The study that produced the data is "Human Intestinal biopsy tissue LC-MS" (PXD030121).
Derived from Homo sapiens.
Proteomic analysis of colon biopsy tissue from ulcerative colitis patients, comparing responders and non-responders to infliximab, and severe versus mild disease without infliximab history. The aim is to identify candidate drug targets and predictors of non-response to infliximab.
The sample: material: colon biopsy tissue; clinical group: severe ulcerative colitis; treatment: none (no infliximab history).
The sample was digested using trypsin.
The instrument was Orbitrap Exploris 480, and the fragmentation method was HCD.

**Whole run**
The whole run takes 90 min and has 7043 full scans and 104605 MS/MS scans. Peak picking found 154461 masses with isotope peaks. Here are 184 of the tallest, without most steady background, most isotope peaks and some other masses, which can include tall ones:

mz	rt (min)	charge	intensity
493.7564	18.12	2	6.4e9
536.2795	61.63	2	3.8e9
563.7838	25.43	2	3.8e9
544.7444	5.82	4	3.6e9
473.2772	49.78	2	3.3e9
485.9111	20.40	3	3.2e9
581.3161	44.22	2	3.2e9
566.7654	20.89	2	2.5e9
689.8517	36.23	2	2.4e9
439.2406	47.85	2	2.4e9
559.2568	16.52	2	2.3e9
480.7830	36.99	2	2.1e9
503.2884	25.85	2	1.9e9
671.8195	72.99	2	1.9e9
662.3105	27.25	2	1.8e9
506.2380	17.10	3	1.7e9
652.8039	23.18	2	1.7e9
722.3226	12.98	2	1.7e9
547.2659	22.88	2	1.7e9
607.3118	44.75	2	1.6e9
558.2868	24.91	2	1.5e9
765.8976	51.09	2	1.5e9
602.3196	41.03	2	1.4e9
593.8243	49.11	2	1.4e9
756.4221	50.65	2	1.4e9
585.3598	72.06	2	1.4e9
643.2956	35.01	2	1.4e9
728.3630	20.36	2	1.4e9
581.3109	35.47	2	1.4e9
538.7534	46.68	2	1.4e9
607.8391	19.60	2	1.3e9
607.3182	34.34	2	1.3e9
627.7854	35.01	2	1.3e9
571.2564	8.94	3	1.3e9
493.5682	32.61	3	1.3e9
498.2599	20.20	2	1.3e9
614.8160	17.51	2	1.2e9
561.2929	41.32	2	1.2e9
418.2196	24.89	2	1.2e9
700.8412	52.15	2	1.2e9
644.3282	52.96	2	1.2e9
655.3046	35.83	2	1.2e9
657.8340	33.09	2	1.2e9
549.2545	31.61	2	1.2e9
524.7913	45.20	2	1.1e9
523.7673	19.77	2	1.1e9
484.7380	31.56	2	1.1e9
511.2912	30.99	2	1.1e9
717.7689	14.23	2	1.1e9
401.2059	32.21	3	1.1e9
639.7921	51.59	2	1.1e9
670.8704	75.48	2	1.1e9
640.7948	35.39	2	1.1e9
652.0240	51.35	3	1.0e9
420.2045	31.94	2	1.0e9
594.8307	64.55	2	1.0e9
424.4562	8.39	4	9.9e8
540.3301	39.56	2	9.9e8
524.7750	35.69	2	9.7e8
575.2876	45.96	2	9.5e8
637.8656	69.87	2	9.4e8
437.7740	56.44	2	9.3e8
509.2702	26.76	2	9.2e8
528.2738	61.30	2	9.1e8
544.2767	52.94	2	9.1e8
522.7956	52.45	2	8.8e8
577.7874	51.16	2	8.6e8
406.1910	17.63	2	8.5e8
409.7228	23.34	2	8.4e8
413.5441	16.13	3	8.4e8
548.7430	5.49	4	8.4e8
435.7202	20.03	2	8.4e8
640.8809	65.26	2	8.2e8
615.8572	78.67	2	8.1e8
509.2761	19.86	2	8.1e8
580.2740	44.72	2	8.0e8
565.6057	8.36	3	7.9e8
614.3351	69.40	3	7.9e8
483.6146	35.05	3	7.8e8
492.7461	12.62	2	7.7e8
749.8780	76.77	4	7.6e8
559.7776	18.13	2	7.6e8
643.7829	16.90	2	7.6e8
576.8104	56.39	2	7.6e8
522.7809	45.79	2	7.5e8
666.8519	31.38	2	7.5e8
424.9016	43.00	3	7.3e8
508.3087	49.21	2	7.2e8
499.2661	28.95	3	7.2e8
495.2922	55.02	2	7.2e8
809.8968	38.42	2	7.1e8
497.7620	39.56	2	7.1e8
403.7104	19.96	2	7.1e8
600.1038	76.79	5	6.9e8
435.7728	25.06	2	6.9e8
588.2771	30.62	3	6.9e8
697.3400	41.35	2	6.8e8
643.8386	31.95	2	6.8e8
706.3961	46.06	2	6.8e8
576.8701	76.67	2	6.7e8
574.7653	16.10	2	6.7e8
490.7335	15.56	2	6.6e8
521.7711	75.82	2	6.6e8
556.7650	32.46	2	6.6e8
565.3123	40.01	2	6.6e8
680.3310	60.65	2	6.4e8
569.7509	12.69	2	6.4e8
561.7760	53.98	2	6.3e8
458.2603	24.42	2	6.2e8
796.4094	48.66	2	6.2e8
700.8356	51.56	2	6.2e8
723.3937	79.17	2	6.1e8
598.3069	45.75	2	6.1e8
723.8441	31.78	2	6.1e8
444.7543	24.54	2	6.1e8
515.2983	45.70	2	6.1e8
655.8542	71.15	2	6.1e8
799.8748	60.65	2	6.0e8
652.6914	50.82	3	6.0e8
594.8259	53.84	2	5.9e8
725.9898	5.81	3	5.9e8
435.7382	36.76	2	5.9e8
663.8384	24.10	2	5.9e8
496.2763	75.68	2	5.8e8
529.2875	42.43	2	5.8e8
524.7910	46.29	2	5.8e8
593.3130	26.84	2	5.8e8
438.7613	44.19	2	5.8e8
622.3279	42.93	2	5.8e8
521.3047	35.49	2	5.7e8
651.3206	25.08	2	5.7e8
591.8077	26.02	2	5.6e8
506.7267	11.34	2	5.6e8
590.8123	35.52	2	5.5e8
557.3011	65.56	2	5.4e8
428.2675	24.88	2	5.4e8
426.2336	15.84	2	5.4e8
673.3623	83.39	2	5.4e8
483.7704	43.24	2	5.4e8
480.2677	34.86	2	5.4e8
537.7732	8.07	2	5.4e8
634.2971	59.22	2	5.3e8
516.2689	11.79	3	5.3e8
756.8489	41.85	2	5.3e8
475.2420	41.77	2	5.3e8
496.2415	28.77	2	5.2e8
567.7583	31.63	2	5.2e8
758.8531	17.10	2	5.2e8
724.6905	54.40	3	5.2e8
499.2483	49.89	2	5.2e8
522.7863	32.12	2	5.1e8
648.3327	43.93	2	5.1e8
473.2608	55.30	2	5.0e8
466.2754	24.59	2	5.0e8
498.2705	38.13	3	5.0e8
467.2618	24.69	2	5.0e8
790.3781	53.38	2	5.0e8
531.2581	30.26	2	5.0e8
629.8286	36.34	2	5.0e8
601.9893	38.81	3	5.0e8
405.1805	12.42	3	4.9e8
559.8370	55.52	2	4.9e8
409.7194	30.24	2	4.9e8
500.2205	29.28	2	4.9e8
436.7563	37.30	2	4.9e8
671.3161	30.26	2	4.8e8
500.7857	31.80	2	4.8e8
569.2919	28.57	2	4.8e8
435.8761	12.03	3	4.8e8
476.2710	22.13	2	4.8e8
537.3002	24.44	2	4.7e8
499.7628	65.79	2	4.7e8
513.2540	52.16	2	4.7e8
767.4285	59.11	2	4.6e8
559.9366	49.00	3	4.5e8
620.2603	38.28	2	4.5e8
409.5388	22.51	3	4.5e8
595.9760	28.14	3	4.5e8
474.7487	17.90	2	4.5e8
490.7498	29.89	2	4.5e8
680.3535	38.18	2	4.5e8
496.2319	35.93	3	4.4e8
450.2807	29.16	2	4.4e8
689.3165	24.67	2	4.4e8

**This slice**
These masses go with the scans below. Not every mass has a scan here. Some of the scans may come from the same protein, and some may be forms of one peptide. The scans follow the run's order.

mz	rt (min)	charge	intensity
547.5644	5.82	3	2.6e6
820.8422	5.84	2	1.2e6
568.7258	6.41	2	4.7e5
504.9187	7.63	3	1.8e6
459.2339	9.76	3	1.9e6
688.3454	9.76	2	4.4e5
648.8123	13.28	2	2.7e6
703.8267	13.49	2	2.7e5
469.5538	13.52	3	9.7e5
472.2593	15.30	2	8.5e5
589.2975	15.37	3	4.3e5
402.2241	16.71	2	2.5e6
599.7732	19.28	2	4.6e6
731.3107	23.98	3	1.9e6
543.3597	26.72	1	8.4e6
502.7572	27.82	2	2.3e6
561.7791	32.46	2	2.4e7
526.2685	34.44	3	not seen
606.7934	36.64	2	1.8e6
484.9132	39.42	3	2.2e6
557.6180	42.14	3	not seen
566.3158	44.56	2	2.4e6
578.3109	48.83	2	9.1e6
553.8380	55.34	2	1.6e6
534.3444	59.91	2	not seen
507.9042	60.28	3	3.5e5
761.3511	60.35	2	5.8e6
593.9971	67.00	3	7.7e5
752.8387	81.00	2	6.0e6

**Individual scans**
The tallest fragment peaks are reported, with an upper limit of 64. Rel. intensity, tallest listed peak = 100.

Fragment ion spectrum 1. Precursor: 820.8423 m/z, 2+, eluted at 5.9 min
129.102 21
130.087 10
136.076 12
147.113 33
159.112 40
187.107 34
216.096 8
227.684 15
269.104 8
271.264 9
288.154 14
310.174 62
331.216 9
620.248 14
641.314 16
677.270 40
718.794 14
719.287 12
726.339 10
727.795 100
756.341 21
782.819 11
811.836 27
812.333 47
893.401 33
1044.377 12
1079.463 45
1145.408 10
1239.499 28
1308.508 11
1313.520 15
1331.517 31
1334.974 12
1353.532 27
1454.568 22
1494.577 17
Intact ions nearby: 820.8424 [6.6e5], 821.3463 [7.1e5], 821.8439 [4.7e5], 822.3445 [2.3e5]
Best match: SVTNC(+57.02)GEHDTTEYK (prob. 99%)
Explained peaks: 147.11 = y1, 310.17 = y2, 641.31 = y5, 756.34 = y6, 893.40 = y7, 1079.46 = y9, 1239.50 = y10, 620.25 = y10(2+), 1353.53 = y11, 677.27 = y11(2+), 1454.57 = y12, 727.80 = y12(2+), 187.11 = b2, 288.15 = b3, 1331.52 = b12, 1494.58 = b13, 129.10 = y1-18, 130.09 = y1-17, 718.79 = y12-18(2+), 719.29 = y12-17(2+), 1313.52 = b12-18, 159.11 = a2, 811.84 = precursor-18(2+), 812.33 = precursor-17(2+), 216.10 = int TN, 136.08 = imm. Y

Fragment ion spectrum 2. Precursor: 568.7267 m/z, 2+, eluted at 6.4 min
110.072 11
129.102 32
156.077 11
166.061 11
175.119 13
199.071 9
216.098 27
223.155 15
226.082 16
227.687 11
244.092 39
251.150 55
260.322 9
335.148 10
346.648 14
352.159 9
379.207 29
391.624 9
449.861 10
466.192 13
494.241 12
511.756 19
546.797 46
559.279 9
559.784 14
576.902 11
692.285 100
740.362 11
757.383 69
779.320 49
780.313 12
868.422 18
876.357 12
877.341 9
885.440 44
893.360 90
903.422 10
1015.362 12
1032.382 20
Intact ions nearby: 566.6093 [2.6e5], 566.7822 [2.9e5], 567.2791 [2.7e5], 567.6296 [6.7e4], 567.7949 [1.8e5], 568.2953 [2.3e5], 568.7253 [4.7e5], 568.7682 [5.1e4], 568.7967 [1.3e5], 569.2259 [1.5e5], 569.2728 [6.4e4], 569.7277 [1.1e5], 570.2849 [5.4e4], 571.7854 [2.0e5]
Best match: NENSPEMC(+57.02)R (prob. 99%)
Explained peaks: 175.12 = y1, 335.15 = y2, 466.19 = y3, 692.29 = y5, 346.65 = y5(2+), 779.32 = y6, 893.36 = y7, 244.09 = b2, 226.08 = b2-18, 216.10 = a2

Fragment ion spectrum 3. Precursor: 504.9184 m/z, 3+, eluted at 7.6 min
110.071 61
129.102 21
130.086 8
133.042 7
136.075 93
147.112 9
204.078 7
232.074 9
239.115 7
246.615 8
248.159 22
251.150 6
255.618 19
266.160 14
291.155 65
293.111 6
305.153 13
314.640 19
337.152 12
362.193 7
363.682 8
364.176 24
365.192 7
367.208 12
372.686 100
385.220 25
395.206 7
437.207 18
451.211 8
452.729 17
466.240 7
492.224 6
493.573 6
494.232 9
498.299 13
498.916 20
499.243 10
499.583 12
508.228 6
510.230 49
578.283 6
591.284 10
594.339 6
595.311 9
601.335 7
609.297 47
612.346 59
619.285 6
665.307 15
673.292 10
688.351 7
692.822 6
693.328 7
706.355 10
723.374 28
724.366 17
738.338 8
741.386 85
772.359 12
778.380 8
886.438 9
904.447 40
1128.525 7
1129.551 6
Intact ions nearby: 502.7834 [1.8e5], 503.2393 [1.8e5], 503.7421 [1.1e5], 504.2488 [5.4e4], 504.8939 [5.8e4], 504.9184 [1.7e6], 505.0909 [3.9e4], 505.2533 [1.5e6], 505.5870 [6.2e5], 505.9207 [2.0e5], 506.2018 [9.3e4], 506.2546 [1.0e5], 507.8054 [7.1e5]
Best match: HKEDVYENLHTK (prob. 99%)
Explained peaks: 147.11 = y1, 248.16 = y2, 385.22 = y3, 498.30 = y4, 612.35 = y5, 741.39 = y6, 904.45 = y7, 452.73 = y7(2+), 688.35 = y11(2+), 266.16 = b2, 395.21 = b3, 510.23 = b4, 255.62 = b4(2+), 609.30 = b5, 305.15 = b5(2+), 772.36 = b6, 451.21 = b7(2+), 508.23 = b8(2+), 1128.53 = b9, 129.10 = y1-18, 130.09 = y1-17, 594.34 = y5-18, 595.31 = y5-17, 723.37 = y6-18, 724.37 = y6-17, 362.19 = y6-18(2+), 886.44 = y7-18, 492.22 = b4-18, 246.62 = b4-18(2+), 591.28 = b5-18, 367.21 = a3, 498.92 = precursor-18(3+), 499.24 = precursor-17(3+), 239.12 = int HT, 251.15 = int LH, 293.11 = int YE, 365.19 = int NLH, 466.24 = int NLHT, 494.23 = int ENLH, 110.07 = imm. H, 136.08 = imm. Y

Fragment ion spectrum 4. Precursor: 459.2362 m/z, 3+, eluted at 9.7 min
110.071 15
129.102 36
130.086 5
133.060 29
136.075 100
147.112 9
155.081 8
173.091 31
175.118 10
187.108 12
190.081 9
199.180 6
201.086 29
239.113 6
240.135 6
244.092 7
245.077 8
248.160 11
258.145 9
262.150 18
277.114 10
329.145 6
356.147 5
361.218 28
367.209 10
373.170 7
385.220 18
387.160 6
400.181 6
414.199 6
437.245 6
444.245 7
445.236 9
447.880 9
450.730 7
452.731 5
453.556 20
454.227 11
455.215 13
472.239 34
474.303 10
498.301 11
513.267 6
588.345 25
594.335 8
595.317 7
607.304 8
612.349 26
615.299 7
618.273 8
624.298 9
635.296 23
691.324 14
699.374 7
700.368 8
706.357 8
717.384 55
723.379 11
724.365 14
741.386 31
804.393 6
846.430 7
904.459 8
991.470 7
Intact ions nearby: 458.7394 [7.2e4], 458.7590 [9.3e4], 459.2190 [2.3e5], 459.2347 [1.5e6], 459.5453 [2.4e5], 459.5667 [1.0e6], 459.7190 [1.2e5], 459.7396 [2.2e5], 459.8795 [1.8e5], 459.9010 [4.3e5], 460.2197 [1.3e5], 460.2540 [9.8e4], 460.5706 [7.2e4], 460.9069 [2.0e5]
Against scan 3, the neutral mass is about 137.05 Da lighter. Shared peaks include that scan's y1, y2, y3, y4, y5, y6, y7 and y7(2+). Moved by the same mass: that scan's b5 to 472.24 (b4 here), b9 to 991.47 (b8 here).
Best match: KEDVYENLHTK (prob. 90%)
Explained peaks: 147.11 = y1, 248.16 = y2, 385.22 = y3, 498.30 = y4, 612.35 = y5, 741.39 = y6, 904.46 = y7, 452.73 = y7(2+), 624.30 = y10(2+), 258.15 = b2, 373.17 = b3, 472.24 = b4, 635.30 = b5, 991.47 = b8, 615.30 = b10(2+), 129.10 = y1-18, 130.09 = y1-17, 367.21 = y3-18, 594.34 = y5-18, 595.32 = y5-17, 723.38 = y6-18, 724.37 = y6-17, 240.14 = b2-18, 356.15 = b3-17, 454.23 = b4-18, 455.22 = b4-17, 618.27 = b5-17, 444.25 = a4, 607.30 = a5, 453.56 = precursor-17(3+), 239.11 = int HT, 244.09 = int EN, 245.08 = int ED, 110.07 = imm. H, 136.08 = imm. Y

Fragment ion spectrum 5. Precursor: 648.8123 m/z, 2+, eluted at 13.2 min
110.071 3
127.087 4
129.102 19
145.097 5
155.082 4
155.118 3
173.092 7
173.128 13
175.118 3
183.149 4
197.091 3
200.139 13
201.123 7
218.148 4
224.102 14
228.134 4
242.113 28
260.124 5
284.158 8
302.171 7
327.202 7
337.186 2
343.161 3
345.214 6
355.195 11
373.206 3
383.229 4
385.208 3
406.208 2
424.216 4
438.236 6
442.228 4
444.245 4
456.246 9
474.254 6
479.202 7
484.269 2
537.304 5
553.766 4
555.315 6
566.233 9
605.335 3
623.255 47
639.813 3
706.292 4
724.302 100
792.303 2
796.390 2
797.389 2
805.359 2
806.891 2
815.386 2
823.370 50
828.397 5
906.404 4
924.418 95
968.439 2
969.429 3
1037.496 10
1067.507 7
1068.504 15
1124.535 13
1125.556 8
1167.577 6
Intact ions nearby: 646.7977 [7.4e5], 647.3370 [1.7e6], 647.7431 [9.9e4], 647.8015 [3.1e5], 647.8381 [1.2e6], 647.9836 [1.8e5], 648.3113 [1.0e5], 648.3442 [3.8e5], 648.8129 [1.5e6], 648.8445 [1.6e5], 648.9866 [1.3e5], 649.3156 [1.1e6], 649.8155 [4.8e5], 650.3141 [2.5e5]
Best match: ATSITVTGSGSC(+57.02)R (prob. 99%)
Explained peaks: 175.12 = y1, 479.20 = y4, 566.23 = y5, 623.26 = y6, 724.30 = y7, 823.37 = y8, 924.42 = y9, 1037.50 = y10, 1124.54 = y11, 173.09 = b2, 260.12 = b3, 373.21 = b4, 474.25 = b5, 706.29 = y7-18, 805.36 = y8-18, 906.40 = y9-18, 553.77 = y11-18(2+), 155.08 = b2-18, 242.11 = b3-18, 355.20 = b4-18, 456.25 = b5-18, 555.32 = b6-18, 145.10 = a2, 345.21 = a4, 639.81 = precursor-18(2+), 173.13 = int SI-28, 201.12 = int SI, 284.16 = int TSI-18, 302.17 = int TSI

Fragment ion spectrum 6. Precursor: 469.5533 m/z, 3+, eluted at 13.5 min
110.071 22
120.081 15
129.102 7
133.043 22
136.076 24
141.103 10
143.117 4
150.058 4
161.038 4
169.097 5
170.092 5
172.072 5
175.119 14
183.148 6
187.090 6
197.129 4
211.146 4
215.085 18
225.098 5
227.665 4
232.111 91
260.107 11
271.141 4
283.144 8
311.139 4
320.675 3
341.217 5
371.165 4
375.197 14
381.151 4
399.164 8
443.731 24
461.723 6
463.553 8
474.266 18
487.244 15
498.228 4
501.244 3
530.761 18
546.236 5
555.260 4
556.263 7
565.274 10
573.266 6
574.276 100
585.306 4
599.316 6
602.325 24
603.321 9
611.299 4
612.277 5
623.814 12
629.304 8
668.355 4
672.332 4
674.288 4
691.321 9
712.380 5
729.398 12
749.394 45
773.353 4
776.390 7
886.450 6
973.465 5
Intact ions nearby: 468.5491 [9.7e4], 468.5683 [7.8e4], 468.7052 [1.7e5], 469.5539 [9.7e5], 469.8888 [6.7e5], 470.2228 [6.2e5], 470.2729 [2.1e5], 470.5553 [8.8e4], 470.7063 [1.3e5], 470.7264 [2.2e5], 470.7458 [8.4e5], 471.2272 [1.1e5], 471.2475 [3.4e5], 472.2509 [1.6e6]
Best match: C(+57.02)VSSSHFQVAER (prob. 99%)
Explained peaks: 175.12 = y1, 375.20 = y3, 474.27 = y4, 602.33 = y5, 749.39 = y6, 886.45 = y7, 443.73 = y7(2+), 487.24 = y8(2+), 530.76 = y9(2+), 574.28 = y10(2+), 623.81 = y11(2+), 260.11 = b2, 585.31 = y5-17, 565.27 = y10-18(2+), 133.04 = a1, 232.11 = a2, 463.55 = precursor-18(3+), 225.10 = int SH, 399.16 = int SSSH, 110.07 = imm. H, 120.08 = imm. F

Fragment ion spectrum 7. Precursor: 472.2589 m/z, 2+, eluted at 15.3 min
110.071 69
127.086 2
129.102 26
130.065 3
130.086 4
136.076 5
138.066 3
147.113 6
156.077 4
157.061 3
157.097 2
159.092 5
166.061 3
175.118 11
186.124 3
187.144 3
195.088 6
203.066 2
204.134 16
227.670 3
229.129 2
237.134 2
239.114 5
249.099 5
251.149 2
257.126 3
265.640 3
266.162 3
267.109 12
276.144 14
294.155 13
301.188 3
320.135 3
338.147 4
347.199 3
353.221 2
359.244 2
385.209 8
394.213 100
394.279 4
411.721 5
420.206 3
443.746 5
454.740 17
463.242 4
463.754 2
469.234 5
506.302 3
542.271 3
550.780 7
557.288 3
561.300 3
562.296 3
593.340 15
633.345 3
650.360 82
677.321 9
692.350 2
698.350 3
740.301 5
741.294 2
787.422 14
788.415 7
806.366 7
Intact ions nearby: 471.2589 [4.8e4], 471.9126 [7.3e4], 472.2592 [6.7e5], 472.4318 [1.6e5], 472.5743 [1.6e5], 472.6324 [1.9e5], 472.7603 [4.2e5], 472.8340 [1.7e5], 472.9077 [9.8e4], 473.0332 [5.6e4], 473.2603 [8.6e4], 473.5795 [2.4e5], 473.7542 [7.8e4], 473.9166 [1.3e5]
Best match: GVHGSFLAR (prob. 99%)
Explained peaks: 175.12 = y1, 359.24 = y3, 506.30 = y4, 593.34 = y5, 650.36 = y6, 787.42 = y7, 394.21 = y7(2+), 443.75 = y8(2+), 157.10 = b2, 294.16 = b3, 698.35 = b7, 229.13 = y2-17, 276.14 = b3-18, 129.10 = a2, 266.16 = a3, 195.09 = int HG, 237.13 = int VH, 110.07 = imm. H

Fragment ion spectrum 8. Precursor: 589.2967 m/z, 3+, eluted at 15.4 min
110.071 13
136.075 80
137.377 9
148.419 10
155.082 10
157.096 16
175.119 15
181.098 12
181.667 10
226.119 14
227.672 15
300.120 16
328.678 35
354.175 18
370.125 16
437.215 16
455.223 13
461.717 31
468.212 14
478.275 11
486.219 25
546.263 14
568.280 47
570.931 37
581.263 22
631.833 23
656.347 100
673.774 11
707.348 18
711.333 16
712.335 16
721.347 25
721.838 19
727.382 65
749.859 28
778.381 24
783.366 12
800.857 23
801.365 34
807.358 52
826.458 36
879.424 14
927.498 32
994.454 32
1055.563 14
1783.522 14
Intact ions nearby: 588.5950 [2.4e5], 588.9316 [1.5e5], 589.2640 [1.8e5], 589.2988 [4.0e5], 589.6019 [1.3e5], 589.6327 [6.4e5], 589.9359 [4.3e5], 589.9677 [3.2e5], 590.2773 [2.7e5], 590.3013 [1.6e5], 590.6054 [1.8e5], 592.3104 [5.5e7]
Best match: QEEVPQQTVAPQQQR (prob. 99%)
Explained peaks: 175.12 = y1, 656.35 = y5, 328.68 = y5(2+), 727.38 = y6, 826.46 = y7, 927.50 = y8, 1055.56 = y9, 486.22 = b4, 711.33 = b6, 631.83 = y11-18(2+), 370.13 = b3-17, 468.21 = b4-18, 354.18 = int PQQ, 455.22 = int PQQT

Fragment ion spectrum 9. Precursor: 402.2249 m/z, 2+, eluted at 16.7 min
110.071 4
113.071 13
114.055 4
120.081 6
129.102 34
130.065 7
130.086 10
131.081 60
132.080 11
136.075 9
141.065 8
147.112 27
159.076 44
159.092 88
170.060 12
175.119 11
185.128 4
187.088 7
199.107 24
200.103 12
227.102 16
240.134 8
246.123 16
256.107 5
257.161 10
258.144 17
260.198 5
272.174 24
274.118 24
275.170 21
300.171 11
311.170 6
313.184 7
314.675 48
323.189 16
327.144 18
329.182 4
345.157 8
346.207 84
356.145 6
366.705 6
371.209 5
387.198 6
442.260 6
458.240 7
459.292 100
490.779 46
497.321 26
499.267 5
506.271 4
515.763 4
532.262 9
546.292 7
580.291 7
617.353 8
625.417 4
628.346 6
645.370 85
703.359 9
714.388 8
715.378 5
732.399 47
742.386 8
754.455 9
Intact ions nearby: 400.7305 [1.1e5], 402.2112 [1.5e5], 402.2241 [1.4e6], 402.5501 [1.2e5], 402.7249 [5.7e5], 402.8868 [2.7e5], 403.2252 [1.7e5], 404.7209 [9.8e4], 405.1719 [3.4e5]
Best match: ASWIAQK (prob. 99%)
Explained peaks: 147.11 = y1, 275.17 = y2, 346.21 = y3, 459.29 = y4, 645.37 = y5, 323.19 = y5(2+), 732.40 = y6, 366.71 = y6(2+), 159.08 = b2, 345.16 = b3, 458.24 = b4, 129.10 = y1-18, 130.09 = y1-17, 257.16 = y2-18, 258.14 = y2-17, 329.18 = y3-17, 442.26 = y4-17, 628.35 = y5-17, 314.68 = y5-17(2+), 714.39 = y6-18, 715.38 = y6-17, 141.07 = b2-18, 327.14 = b3-18, 131.08 = a2, 185.13 = int IA, 200.10 = int AQ, 246.12 = int SW-28, 256.11 = int SW-18, 272.17 = int WI-28, 274.12 = int SW, 300.17 = int WI, 313.18 = int IAQ, 371.21 = int WIA, 387.20 = int SWI, 499.27 = int WIAQ, 159.09 = imm. W

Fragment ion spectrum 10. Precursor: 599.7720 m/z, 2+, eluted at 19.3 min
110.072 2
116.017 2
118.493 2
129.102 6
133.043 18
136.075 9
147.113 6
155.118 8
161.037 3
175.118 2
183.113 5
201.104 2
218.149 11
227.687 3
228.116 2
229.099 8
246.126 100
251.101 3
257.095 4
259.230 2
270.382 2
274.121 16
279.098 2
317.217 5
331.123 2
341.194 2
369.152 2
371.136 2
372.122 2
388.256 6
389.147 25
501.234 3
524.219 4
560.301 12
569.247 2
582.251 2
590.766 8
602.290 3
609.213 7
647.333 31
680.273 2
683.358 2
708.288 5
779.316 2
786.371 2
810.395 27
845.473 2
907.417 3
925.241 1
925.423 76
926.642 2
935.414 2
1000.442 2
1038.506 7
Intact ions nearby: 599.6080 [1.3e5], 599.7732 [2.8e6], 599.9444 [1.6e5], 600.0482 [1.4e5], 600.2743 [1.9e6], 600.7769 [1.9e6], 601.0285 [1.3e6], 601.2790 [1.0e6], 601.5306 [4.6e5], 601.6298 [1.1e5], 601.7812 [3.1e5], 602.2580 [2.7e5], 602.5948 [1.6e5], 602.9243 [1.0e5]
Best match: C(+57.02)LDYSGDAVAK (prob. 99%)
Explained peaks: 147.11 = y1, 218.15 = y2, 317.22 = y3, 388.26 = y4, 560.30 = y6, 647.33 = y7, 810.40 = y8, 925.42 = y9, 1038.51 = y10, 274.12 = b2, 389.15 = b3, 129.10 = y1-18, 907.42 = y9-18, 371.14 = b3-18, 133.04 = a1, 246.13 = a2, 590.77 = precursor-18(2+), 251.10 = int YS, 279.10 = int DY, 331.12 = int SGDA, 136.08 = imm. Y

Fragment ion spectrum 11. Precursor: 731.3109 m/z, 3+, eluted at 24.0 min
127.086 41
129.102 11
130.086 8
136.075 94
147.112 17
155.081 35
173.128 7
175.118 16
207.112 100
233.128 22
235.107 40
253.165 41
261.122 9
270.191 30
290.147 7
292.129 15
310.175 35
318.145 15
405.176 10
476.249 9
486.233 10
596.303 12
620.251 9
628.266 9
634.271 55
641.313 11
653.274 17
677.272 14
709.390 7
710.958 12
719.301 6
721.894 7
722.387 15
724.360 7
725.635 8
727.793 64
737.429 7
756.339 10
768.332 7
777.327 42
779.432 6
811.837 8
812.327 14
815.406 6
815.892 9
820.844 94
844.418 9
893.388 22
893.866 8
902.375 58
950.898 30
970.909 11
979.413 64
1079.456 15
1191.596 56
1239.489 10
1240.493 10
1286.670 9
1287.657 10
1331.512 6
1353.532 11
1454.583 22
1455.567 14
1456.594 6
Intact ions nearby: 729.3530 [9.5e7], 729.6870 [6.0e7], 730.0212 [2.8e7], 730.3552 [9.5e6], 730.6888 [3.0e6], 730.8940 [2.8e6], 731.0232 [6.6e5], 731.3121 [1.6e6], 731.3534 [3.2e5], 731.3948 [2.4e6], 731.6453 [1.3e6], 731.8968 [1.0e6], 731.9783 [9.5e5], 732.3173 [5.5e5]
Compared with scan 1, this peptide measures about 551.24 Da heavier. Shared peaks include scan 1's y6, y9, y10, y10(2+), y11, y11(2+), y12 and y12(2+).
Best match: AYGPYSVTNC(+57.02)GEHDTTEYK (prob. 99%)
Explained peaks: 147.11 = y1, 310.18 = y2, 641.31 = y5, 756.34 = y6, 1079.46 = y9, 1239.49 = y10, 620.25 = y10(2+), 1353.53 = y11, 677.27 = y11(2+), 1454.58 = y12, 727.79 = y12(2+), 777.33 = y13(2+), 820.84 = y14(2+), 902.38 = y15(2+), 950.90 = y16(2+), 634.27 = y16(3+), 979.41 = y17(2+), 653.27 = y17(3+), 235.11 = b2, 292.13 = b3, 129.10 = y1-18, 130.09 = y1-17, 811.84 = y14-18(2+), 812.33 = y14-17(2+), 893.87 = y15-17(2+), 207.11 = a2, 725.64 = precursor-17(3+), 127.09 = int GP-28, 155.08 = int GP, 233.13 = int PY-28, 261.12 = int PY, 318.15 = int YGP, 405.18 = int GPYS, 136.08 = imm. Y, 1240.49 = y10 isotope
Likely also present: LRPVAAEVYGTER [z=2] - 175.12 = y1, 270.19 = b2, 724.36 = y6, 737.43 = b7, 1191.60 = y11, 1286.67 = b12

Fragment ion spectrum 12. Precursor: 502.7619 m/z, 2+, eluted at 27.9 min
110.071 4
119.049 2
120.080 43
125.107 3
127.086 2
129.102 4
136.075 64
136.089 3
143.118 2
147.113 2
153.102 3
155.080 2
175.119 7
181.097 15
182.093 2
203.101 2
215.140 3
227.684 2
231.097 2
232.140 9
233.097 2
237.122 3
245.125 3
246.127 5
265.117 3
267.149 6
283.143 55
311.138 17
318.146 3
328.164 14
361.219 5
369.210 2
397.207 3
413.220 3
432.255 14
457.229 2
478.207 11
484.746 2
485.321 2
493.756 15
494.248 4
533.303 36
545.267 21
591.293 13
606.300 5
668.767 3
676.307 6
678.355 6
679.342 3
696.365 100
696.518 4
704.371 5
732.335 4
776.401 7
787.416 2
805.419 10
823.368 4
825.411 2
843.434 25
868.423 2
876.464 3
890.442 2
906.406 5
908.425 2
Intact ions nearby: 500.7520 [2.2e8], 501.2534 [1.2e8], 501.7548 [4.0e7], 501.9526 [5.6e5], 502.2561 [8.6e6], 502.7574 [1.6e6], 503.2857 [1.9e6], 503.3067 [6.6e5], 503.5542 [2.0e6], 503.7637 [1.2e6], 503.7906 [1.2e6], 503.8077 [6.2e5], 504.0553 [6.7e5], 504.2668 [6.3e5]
Best match: QATLLMDGR (prob. 99%)
Explained peaks: 175.12 = y1, 232.14 = y2, 478.21 = y4, 591.29 = y5, 704.37 = y6, 805.42 = y7, 876.46 = y8, 231.10 = y4-17(2+), 787.42 = y7-18, 182.09 = b2-18, 283.14 = b3-18, 397.21 = b4-17, 493.76 = precursor-18(2+), 494.25 = precursor-17(2+)

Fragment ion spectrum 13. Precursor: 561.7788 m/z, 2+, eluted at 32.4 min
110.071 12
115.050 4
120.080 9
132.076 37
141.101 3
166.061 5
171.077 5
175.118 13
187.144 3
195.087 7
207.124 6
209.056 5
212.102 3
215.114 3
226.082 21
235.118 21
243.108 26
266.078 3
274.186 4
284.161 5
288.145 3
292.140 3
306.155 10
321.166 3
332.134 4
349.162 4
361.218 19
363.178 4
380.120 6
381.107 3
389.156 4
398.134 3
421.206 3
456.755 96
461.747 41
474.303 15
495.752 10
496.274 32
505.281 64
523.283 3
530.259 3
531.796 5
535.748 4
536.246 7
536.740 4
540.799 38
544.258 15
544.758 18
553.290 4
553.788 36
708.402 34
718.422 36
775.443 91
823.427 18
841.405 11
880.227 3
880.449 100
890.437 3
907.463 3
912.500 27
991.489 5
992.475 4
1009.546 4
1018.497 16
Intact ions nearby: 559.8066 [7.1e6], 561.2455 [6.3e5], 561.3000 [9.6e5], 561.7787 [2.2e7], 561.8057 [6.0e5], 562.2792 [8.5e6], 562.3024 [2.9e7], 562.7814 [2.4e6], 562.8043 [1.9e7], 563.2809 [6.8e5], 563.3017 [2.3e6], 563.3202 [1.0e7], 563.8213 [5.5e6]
Best match: NQGDFSLSVR (prob. 99%)
Explained peaks: 175.12 = y1, 274.19 = y2, 361.22 = y3, 474.30 = y4, 708.40 = y6, 823.43 = y7, 880.45 = y8, 243.11 = b2, 991.49 = y9-17, 495.75 = y9-18(2+), 226.08 = b2-17, 398.13 = b4-17, 215.11 = a2, 120.08 = imm. F

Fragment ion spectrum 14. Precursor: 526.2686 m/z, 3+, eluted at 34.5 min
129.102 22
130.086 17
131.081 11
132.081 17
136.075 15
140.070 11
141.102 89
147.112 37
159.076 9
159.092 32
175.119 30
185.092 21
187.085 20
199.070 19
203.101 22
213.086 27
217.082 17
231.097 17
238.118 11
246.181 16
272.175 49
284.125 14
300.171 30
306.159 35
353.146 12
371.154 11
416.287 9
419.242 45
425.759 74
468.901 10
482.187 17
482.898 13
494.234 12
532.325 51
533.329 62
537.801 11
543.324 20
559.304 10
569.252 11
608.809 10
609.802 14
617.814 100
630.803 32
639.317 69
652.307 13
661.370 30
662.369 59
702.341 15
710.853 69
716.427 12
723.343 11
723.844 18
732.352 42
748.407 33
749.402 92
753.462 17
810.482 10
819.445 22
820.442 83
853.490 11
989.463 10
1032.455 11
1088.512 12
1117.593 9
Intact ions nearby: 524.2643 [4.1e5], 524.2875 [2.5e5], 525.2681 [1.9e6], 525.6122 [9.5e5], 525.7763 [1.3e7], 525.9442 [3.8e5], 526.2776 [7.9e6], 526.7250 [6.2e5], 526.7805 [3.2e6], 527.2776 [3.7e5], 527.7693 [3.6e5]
Best match: LWC(+57.02)TYHEK(+43.01)GLVK (prob. 85%)
Explained peaks: 147.11 = y1, 246.18 = y2, 416.29 = y4, 716.43 = y6, 853.49 = y7, 1117.59 = y9, 559.30 = y9(2+), 639.32 = y10(2+), 732.35 = y11(2+), 300.17 = b2, 129.10 = y1-18, 130.09 = y1-17, 630.80 = y10-17(2+), 723.34 = y11-18(2+), 723.84 = y11-17(2+), 272.18 = a2, 136.08 = imm. Y, 159.09 = imm. W

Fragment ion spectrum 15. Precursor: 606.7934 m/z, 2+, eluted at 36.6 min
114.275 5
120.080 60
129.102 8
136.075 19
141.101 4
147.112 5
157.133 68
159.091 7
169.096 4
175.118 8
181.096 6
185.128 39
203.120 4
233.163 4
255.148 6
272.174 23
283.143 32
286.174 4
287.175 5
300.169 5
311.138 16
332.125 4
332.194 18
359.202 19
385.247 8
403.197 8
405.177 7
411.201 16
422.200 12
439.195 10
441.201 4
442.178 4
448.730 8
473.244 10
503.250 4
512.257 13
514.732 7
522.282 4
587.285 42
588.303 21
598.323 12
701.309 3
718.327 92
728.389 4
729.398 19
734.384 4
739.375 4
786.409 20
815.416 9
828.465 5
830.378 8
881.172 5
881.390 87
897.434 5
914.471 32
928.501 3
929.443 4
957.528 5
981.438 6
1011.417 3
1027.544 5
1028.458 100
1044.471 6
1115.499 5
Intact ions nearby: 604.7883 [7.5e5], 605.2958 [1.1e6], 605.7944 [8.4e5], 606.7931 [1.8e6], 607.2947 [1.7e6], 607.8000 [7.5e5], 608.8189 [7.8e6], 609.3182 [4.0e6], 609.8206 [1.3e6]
Best match: AIFYMNNPSR (prob. 99%)
Explained peaks: 175.12 = y1, 359.20 = y3, 473.24 = y4, 587.29 = y5, 718.33 = y6, 881.39 = y7, 441.20 = y7(2+), 1028.46 = y8, 514.73 = y8(2+), 185.13 = b2, 332.19 = b3, 157.13 = a2, 283.14 = int FY-28, 311.14 = int FY, 442.18 = int FYM, 120.08 = imm. F, 136.08 = imm. Y

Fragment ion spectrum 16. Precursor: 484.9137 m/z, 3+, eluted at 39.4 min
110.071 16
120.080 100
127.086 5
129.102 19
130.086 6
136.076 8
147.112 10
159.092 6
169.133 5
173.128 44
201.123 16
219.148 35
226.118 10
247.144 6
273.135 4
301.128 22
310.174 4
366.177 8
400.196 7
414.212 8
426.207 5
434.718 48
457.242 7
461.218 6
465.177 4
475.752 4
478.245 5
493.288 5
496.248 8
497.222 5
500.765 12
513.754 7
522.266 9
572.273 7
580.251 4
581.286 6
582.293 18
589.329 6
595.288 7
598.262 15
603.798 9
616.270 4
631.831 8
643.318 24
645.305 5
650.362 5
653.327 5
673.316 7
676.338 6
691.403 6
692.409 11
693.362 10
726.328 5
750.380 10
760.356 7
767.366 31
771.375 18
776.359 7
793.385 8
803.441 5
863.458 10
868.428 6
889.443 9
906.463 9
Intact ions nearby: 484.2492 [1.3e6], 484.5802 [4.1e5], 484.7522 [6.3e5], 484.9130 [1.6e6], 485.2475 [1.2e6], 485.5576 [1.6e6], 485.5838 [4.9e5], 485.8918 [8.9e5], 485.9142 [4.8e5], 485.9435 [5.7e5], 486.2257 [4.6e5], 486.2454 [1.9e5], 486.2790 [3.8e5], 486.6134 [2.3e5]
Best match: FVYHLSDLC(+57.02)K(+43.01)K (prob. 90%)
Explained peaks: 147.11 = y1, 478.25 = y3, 793.39 = y6, 906.46 = y7, 522.27 = y8(2+), 603.80 = y9(2+), 653.33 = y10(2+), 247.14 = b2, 129.10 = y1-18, 130.09 = y1-17, 461.22 = y3-17, 776.36 = y6-17, 889.44 = y7-17, 513.75 = y8-17(2+), 595.29 = y9-17(2+), 645.31 = b10-17(2+), 219.15 = a2, 400.20 = int VYH, 414.21 = int YHL, 110.07 = imm. H, 120.08 = imm. F, 136.08 = imm. Y

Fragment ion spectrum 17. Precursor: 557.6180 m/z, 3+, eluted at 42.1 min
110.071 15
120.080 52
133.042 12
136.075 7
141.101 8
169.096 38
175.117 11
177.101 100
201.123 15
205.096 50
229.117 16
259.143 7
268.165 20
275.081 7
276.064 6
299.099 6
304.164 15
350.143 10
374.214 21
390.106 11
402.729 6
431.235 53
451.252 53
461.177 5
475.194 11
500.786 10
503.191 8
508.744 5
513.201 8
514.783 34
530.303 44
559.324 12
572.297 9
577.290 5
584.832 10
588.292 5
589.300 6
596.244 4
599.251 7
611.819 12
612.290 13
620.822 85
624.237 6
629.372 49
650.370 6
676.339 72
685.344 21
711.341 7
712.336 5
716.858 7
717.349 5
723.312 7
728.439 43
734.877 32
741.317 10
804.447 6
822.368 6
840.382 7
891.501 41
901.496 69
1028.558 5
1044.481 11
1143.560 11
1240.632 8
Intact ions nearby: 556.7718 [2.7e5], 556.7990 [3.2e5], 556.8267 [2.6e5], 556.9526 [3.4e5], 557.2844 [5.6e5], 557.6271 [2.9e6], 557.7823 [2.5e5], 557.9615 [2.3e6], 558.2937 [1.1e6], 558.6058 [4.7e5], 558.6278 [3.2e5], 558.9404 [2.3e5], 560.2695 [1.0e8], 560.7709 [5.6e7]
Best match: GGC(+57.02)DLPAVPGPPHGLAR (prob. 99%)
Explained peaks: 175.12 = y1, 650.37 = y6, 374.21 = y7(2+), 804.45 = y8, 402.73 = y8(2+), 901.50 = y9, 451.25 = y9(2+), 500.79 = y10(2+), 584.83 = y12(2+), 275.08 = b3, 390.11 = b4, 503.19 = b5, 475.19 = a5, 110.07 = imm. H, 133.04 = imm. C(cam)

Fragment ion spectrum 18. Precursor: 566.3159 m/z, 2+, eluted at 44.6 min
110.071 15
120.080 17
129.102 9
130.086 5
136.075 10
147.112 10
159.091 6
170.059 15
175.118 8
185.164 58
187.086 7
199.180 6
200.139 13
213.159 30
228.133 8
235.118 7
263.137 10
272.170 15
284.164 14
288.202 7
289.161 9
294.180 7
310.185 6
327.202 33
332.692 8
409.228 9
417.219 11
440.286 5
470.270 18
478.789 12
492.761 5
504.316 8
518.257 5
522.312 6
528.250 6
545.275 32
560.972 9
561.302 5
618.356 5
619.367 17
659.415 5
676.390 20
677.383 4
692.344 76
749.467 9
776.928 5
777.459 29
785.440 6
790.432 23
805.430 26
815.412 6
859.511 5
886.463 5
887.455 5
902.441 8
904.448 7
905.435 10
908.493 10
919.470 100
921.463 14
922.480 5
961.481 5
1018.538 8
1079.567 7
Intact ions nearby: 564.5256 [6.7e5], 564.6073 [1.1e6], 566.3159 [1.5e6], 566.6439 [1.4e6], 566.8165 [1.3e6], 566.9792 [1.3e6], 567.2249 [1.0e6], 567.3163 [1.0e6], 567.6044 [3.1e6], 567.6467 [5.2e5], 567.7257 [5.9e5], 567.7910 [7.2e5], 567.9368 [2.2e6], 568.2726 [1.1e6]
Best match: LVNLFQQGGR (prob. 99%)
Explained peaks: 175.12 = y1, 289.16 = y3, 417.22 = y4, 545.28 = y5, 692.34 = y6, 805.43 = y7, 919.47 = y8, 1018.54 = y9, 213.16 = b2, 327.20 = b3, 440.29 = b4, 528.25 = y5-17, 902.44 = y8-17, 185.16 = a2, 200.14 = int NL-28, 228.13 = int NL, 120.08 = imm. F

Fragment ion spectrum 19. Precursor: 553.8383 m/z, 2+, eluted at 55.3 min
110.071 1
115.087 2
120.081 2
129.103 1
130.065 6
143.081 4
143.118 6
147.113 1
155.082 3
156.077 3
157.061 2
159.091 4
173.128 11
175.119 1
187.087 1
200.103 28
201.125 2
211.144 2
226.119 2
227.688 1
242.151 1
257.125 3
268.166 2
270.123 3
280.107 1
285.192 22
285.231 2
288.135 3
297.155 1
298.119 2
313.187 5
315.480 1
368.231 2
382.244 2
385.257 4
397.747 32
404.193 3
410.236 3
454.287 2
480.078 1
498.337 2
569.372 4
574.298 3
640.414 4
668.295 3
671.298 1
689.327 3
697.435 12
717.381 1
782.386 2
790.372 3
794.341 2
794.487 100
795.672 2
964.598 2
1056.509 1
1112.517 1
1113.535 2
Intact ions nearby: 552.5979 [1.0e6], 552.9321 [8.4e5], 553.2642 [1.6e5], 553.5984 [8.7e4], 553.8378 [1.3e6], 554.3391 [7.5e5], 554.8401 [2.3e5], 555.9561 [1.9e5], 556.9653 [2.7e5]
Best match: AAGLPGAALPLR (prob. 99%)
Explained peaks: 175.12 = y1, 385.26 = y3, 498.34 = y4, 569.37 = y5, 640.41 = y6, 697.44 = y7, 794.49 = y8, 397.75 = y8(2+), 454.29 = y9(2+), 964.60 = y10, 143.08 = b2, 200.10 = b3, 313.19 = b4, 410.24 = b5, 368.23 = y3-17, 115.09 = a2, 285.19 = a4, 382.24 = a5, 155.08 = int PG, 211.14 = int LP, 226.12 = int PGA, 242.15 = int AGL, 268.17 = int GLP, 297.16 = int PGAA

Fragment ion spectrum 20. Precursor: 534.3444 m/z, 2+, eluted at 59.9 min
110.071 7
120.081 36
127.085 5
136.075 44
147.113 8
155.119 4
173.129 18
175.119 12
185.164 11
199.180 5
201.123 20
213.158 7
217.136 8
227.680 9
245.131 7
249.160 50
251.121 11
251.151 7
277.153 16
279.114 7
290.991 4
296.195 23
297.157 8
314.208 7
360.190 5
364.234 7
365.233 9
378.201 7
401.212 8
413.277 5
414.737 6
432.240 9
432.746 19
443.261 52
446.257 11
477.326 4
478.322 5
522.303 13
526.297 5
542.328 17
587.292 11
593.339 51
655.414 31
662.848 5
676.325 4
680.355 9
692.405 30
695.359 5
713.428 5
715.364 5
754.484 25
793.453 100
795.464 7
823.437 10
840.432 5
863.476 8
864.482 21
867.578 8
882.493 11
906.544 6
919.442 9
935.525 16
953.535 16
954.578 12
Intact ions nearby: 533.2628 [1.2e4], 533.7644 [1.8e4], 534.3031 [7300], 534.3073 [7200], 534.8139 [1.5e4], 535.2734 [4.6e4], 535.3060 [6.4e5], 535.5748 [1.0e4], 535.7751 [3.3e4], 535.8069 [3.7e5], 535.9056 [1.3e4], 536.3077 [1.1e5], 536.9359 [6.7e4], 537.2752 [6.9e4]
Best match: LSLVLVPAQK (prob. 99%)
Explained peaks: 147.11 = y1, 443.26 = y4, 542.33 = y5, 655.41 = y6, 754.48 = y7, 201.12 = b2, 314.21 = b3, 413.28 = b4, 296.20 = b3-18, 173.13 = a2, 297.16 = int PAQ

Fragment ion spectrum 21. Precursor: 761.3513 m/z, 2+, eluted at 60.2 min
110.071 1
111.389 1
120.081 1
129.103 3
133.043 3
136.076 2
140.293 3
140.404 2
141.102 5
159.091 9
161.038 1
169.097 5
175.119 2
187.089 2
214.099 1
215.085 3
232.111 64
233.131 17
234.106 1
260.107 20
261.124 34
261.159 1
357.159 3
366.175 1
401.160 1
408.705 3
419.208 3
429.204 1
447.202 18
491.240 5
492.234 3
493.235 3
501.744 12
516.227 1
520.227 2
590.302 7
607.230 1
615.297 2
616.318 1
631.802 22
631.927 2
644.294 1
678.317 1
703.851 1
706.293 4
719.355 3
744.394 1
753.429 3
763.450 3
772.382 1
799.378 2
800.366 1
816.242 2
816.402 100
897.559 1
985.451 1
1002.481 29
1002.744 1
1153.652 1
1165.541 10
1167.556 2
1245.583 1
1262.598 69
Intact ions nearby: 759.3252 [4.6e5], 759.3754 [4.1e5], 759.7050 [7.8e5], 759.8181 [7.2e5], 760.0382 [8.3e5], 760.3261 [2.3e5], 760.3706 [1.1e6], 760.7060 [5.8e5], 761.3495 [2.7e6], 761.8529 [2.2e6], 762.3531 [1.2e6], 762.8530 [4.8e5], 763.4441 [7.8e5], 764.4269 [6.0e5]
Best match: C(+57.02)VPYWPEVGMQR (prob. 99%)
Explained peaks: 175.12 = y1, 491.24 = y4, 590.30 = y5, 719.36 = y6, 816.40 = y7, 408.71 = y7(2+), 1002.48 = y8, 501.74 = y8(2+), 1165.54 = y9, 1262.60 = y10, 631.80 = y10(2+), 260.11 = b2, 357.16 = b3, 520.23 = b4, 799.38 = y7-17, 985.45 = y8-17, 493.24 = y8-17(2+), 133.04 = a1, 232.11 = a2, 261.12 = int PY, 447.20 = int PYW, 136.08 = imm. Y, 159.09 = imm. W

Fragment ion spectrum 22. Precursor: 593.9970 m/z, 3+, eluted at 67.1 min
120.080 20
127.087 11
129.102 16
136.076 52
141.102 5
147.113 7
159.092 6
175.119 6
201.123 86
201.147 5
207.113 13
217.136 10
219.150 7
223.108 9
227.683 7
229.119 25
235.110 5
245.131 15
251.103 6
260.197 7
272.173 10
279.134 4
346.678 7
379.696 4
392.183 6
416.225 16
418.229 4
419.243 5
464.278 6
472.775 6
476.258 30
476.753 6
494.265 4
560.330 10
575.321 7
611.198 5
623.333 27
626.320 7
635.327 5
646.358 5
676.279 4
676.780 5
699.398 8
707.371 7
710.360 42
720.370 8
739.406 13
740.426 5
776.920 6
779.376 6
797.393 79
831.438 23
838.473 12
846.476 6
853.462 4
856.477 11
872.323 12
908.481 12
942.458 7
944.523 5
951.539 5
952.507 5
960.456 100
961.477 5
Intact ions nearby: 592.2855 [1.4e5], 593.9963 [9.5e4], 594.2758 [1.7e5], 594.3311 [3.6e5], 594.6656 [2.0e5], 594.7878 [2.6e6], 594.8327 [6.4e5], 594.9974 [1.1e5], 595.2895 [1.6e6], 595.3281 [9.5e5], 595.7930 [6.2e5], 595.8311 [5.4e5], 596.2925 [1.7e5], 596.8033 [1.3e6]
Best match: AK(+43.01)FVGDPALVLNDIHK (prob. 35%)
Explained peaks: 147.11 = y1, 626.32 = y5, 739.41 = y6, 838.47 = y7, 560.33 = y10(2+), 646.36 = y12(2+), 379.70 = b7(2+), 129.10 = y1-18, 494.27 = y4-18, 846.48 = y15-17(2+), 120.08 = imm. F

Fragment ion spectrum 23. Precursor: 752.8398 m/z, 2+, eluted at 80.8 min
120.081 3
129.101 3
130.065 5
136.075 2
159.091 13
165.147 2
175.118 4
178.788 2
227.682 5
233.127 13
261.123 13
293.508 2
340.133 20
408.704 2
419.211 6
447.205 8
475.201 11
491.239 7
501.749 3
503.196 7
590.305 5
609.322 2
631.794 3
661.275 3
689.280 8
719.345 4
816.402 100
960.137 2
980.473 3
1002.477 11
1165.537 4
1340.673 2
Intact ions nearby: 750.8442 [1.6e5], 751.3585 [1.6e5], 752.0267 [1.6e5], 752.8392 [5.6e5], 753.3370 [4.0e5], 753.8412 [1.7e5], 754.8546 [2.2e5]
Compared with scan 21, this peptide measures about 17.02 Da lighter. Recurring here: that scan's y5, y6, y7, y7(2+), y8, y8(2+), y9 and y10(2+). Shifted by that mass: that scan's b3 to 340.13, b4 to 503.20.
Best match: C(+39.99)VPYWPEVGMQR (prob. 75%)
Explained peaks: 175.12 = y1, 491.24 = y4, 590.31 = y5, 719.35 = y6, 816.40 = y7, 408.70 = y7(2+), 1002.48 = y8, 501.75 = y8(2+), 1165.54 = y9, 631.79 = y10(2+), 340.13 = b3, 503.20 = b4, 689.28 = b5, 475.20 = a4, 661.28 = a5, 233.13 = int PY-28, 261.12 = int PY, 136.08 = imm. Y, 159.09 = imm. W

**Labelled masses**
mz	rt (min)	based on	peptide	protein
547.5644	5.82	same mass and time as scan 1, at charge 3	SVTNC(+57.02)GEHDTTEYK	PTPN6
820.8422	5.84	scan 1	SVTNC(+57.02)GEHDTTEYK	PTPN6
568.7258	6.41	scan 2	NENSPEMC(+57.02)R	TNFRSF10C
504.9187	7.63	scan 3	HKEDVYENLHTK	PTPN6
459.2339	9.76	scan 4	KEDVYENLHTK	PTPN6
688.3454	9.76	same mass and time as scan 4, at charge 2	KEDVYENLHTK	PTPN6
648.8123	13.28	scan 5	ATSITVTGSGSC(+57.02)R	DAG1
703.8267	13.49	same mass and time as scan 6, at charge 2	C(+57.02)VSSSHFQVAER	PPP2R5A
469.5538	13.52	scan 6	C(+57.02)VSSSHFQVAER	PPP2R5A
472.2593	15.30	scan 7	GVHGSFLAR	PTPN6
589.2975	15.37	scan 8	QEEVPQQTVAPQQQR	TNFRSF10C
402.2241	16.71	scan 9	ASWIAQK	CTBS
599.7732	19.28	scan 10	C(+57.02)LDYSGDAVAK	CTBS
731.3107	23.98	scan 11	AYGPYSVTNC(+57.02)GEHDTTEYK	PTPN6
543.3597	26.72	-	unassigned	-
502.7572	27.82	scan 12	QATLLMDGR	PLXDC2
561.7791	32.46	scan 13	NQGDFSLSVR	PTPN6
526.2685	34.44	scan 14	LWC(+57.02)TYHEK(+43.01)GLVK	AKR1B1
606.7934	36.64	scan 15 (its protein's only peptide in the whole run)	AIFYMNNPSR	FETUB (rests on one peptide)
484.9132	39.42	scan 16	FVYHLSDLC(+57.02)K(+43.01)K	JCHAIN
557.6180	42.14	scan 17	GGC(+57.02)DLPAVPGPPHGLAR	BCL3
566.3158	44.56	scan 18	LVNLFQQGGR	BCL3
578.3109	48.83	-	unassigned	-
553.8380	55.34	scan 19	AAGLPGAALPLR	BCL3
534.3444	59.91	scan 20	LSLVLVPAQK	CDCP1
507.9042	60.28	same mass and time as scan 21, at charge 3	C(+57.02)VPYWPEVGMQR	PTPN6
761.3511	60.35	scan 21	C(+57.02)VPYWPEVGMQR	PTPN6
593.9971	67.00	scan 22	AK(+43.01)FVGDPALVLNDIHK (only a guess)	DAG1, if the peptide is right
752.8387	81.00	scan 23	C(+39.99)VPYWPEVGMQR (uncertain)	PTPN6, if the peptide is right

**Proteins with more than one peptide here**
- Scans 1, 3, 4, 7, 11, 13 and 21: 7 peptides of Tyrosine-protein phosphatase non-receptor type 6 (PTPN6, P29350). These scans cover residues 22-30, 35-44, 361-391 and 559-570 of its 595 residues. Scan 23 may belong here too.
- Scans 2 and 8: 2 peptides of Tumor necrosis factor receptor superfamily member 10C (TNFRSF10C, O14798). These scans cover residues 31-45 and 118-126 of its 259 residues.
- Scans 9 and 10: 2 peptides of Di-N-acetylchitobiase (CTBS, Q01459). These scans cover residues 120-126 and 358-368 of its 385 residues.
- Scans 17, 18 and 19: 3 peptides of B-cell lymphoma 3 protein (BCL3, P20749). These scans cover residues 22-33, 62-78 and 154-163 of its 454 residues.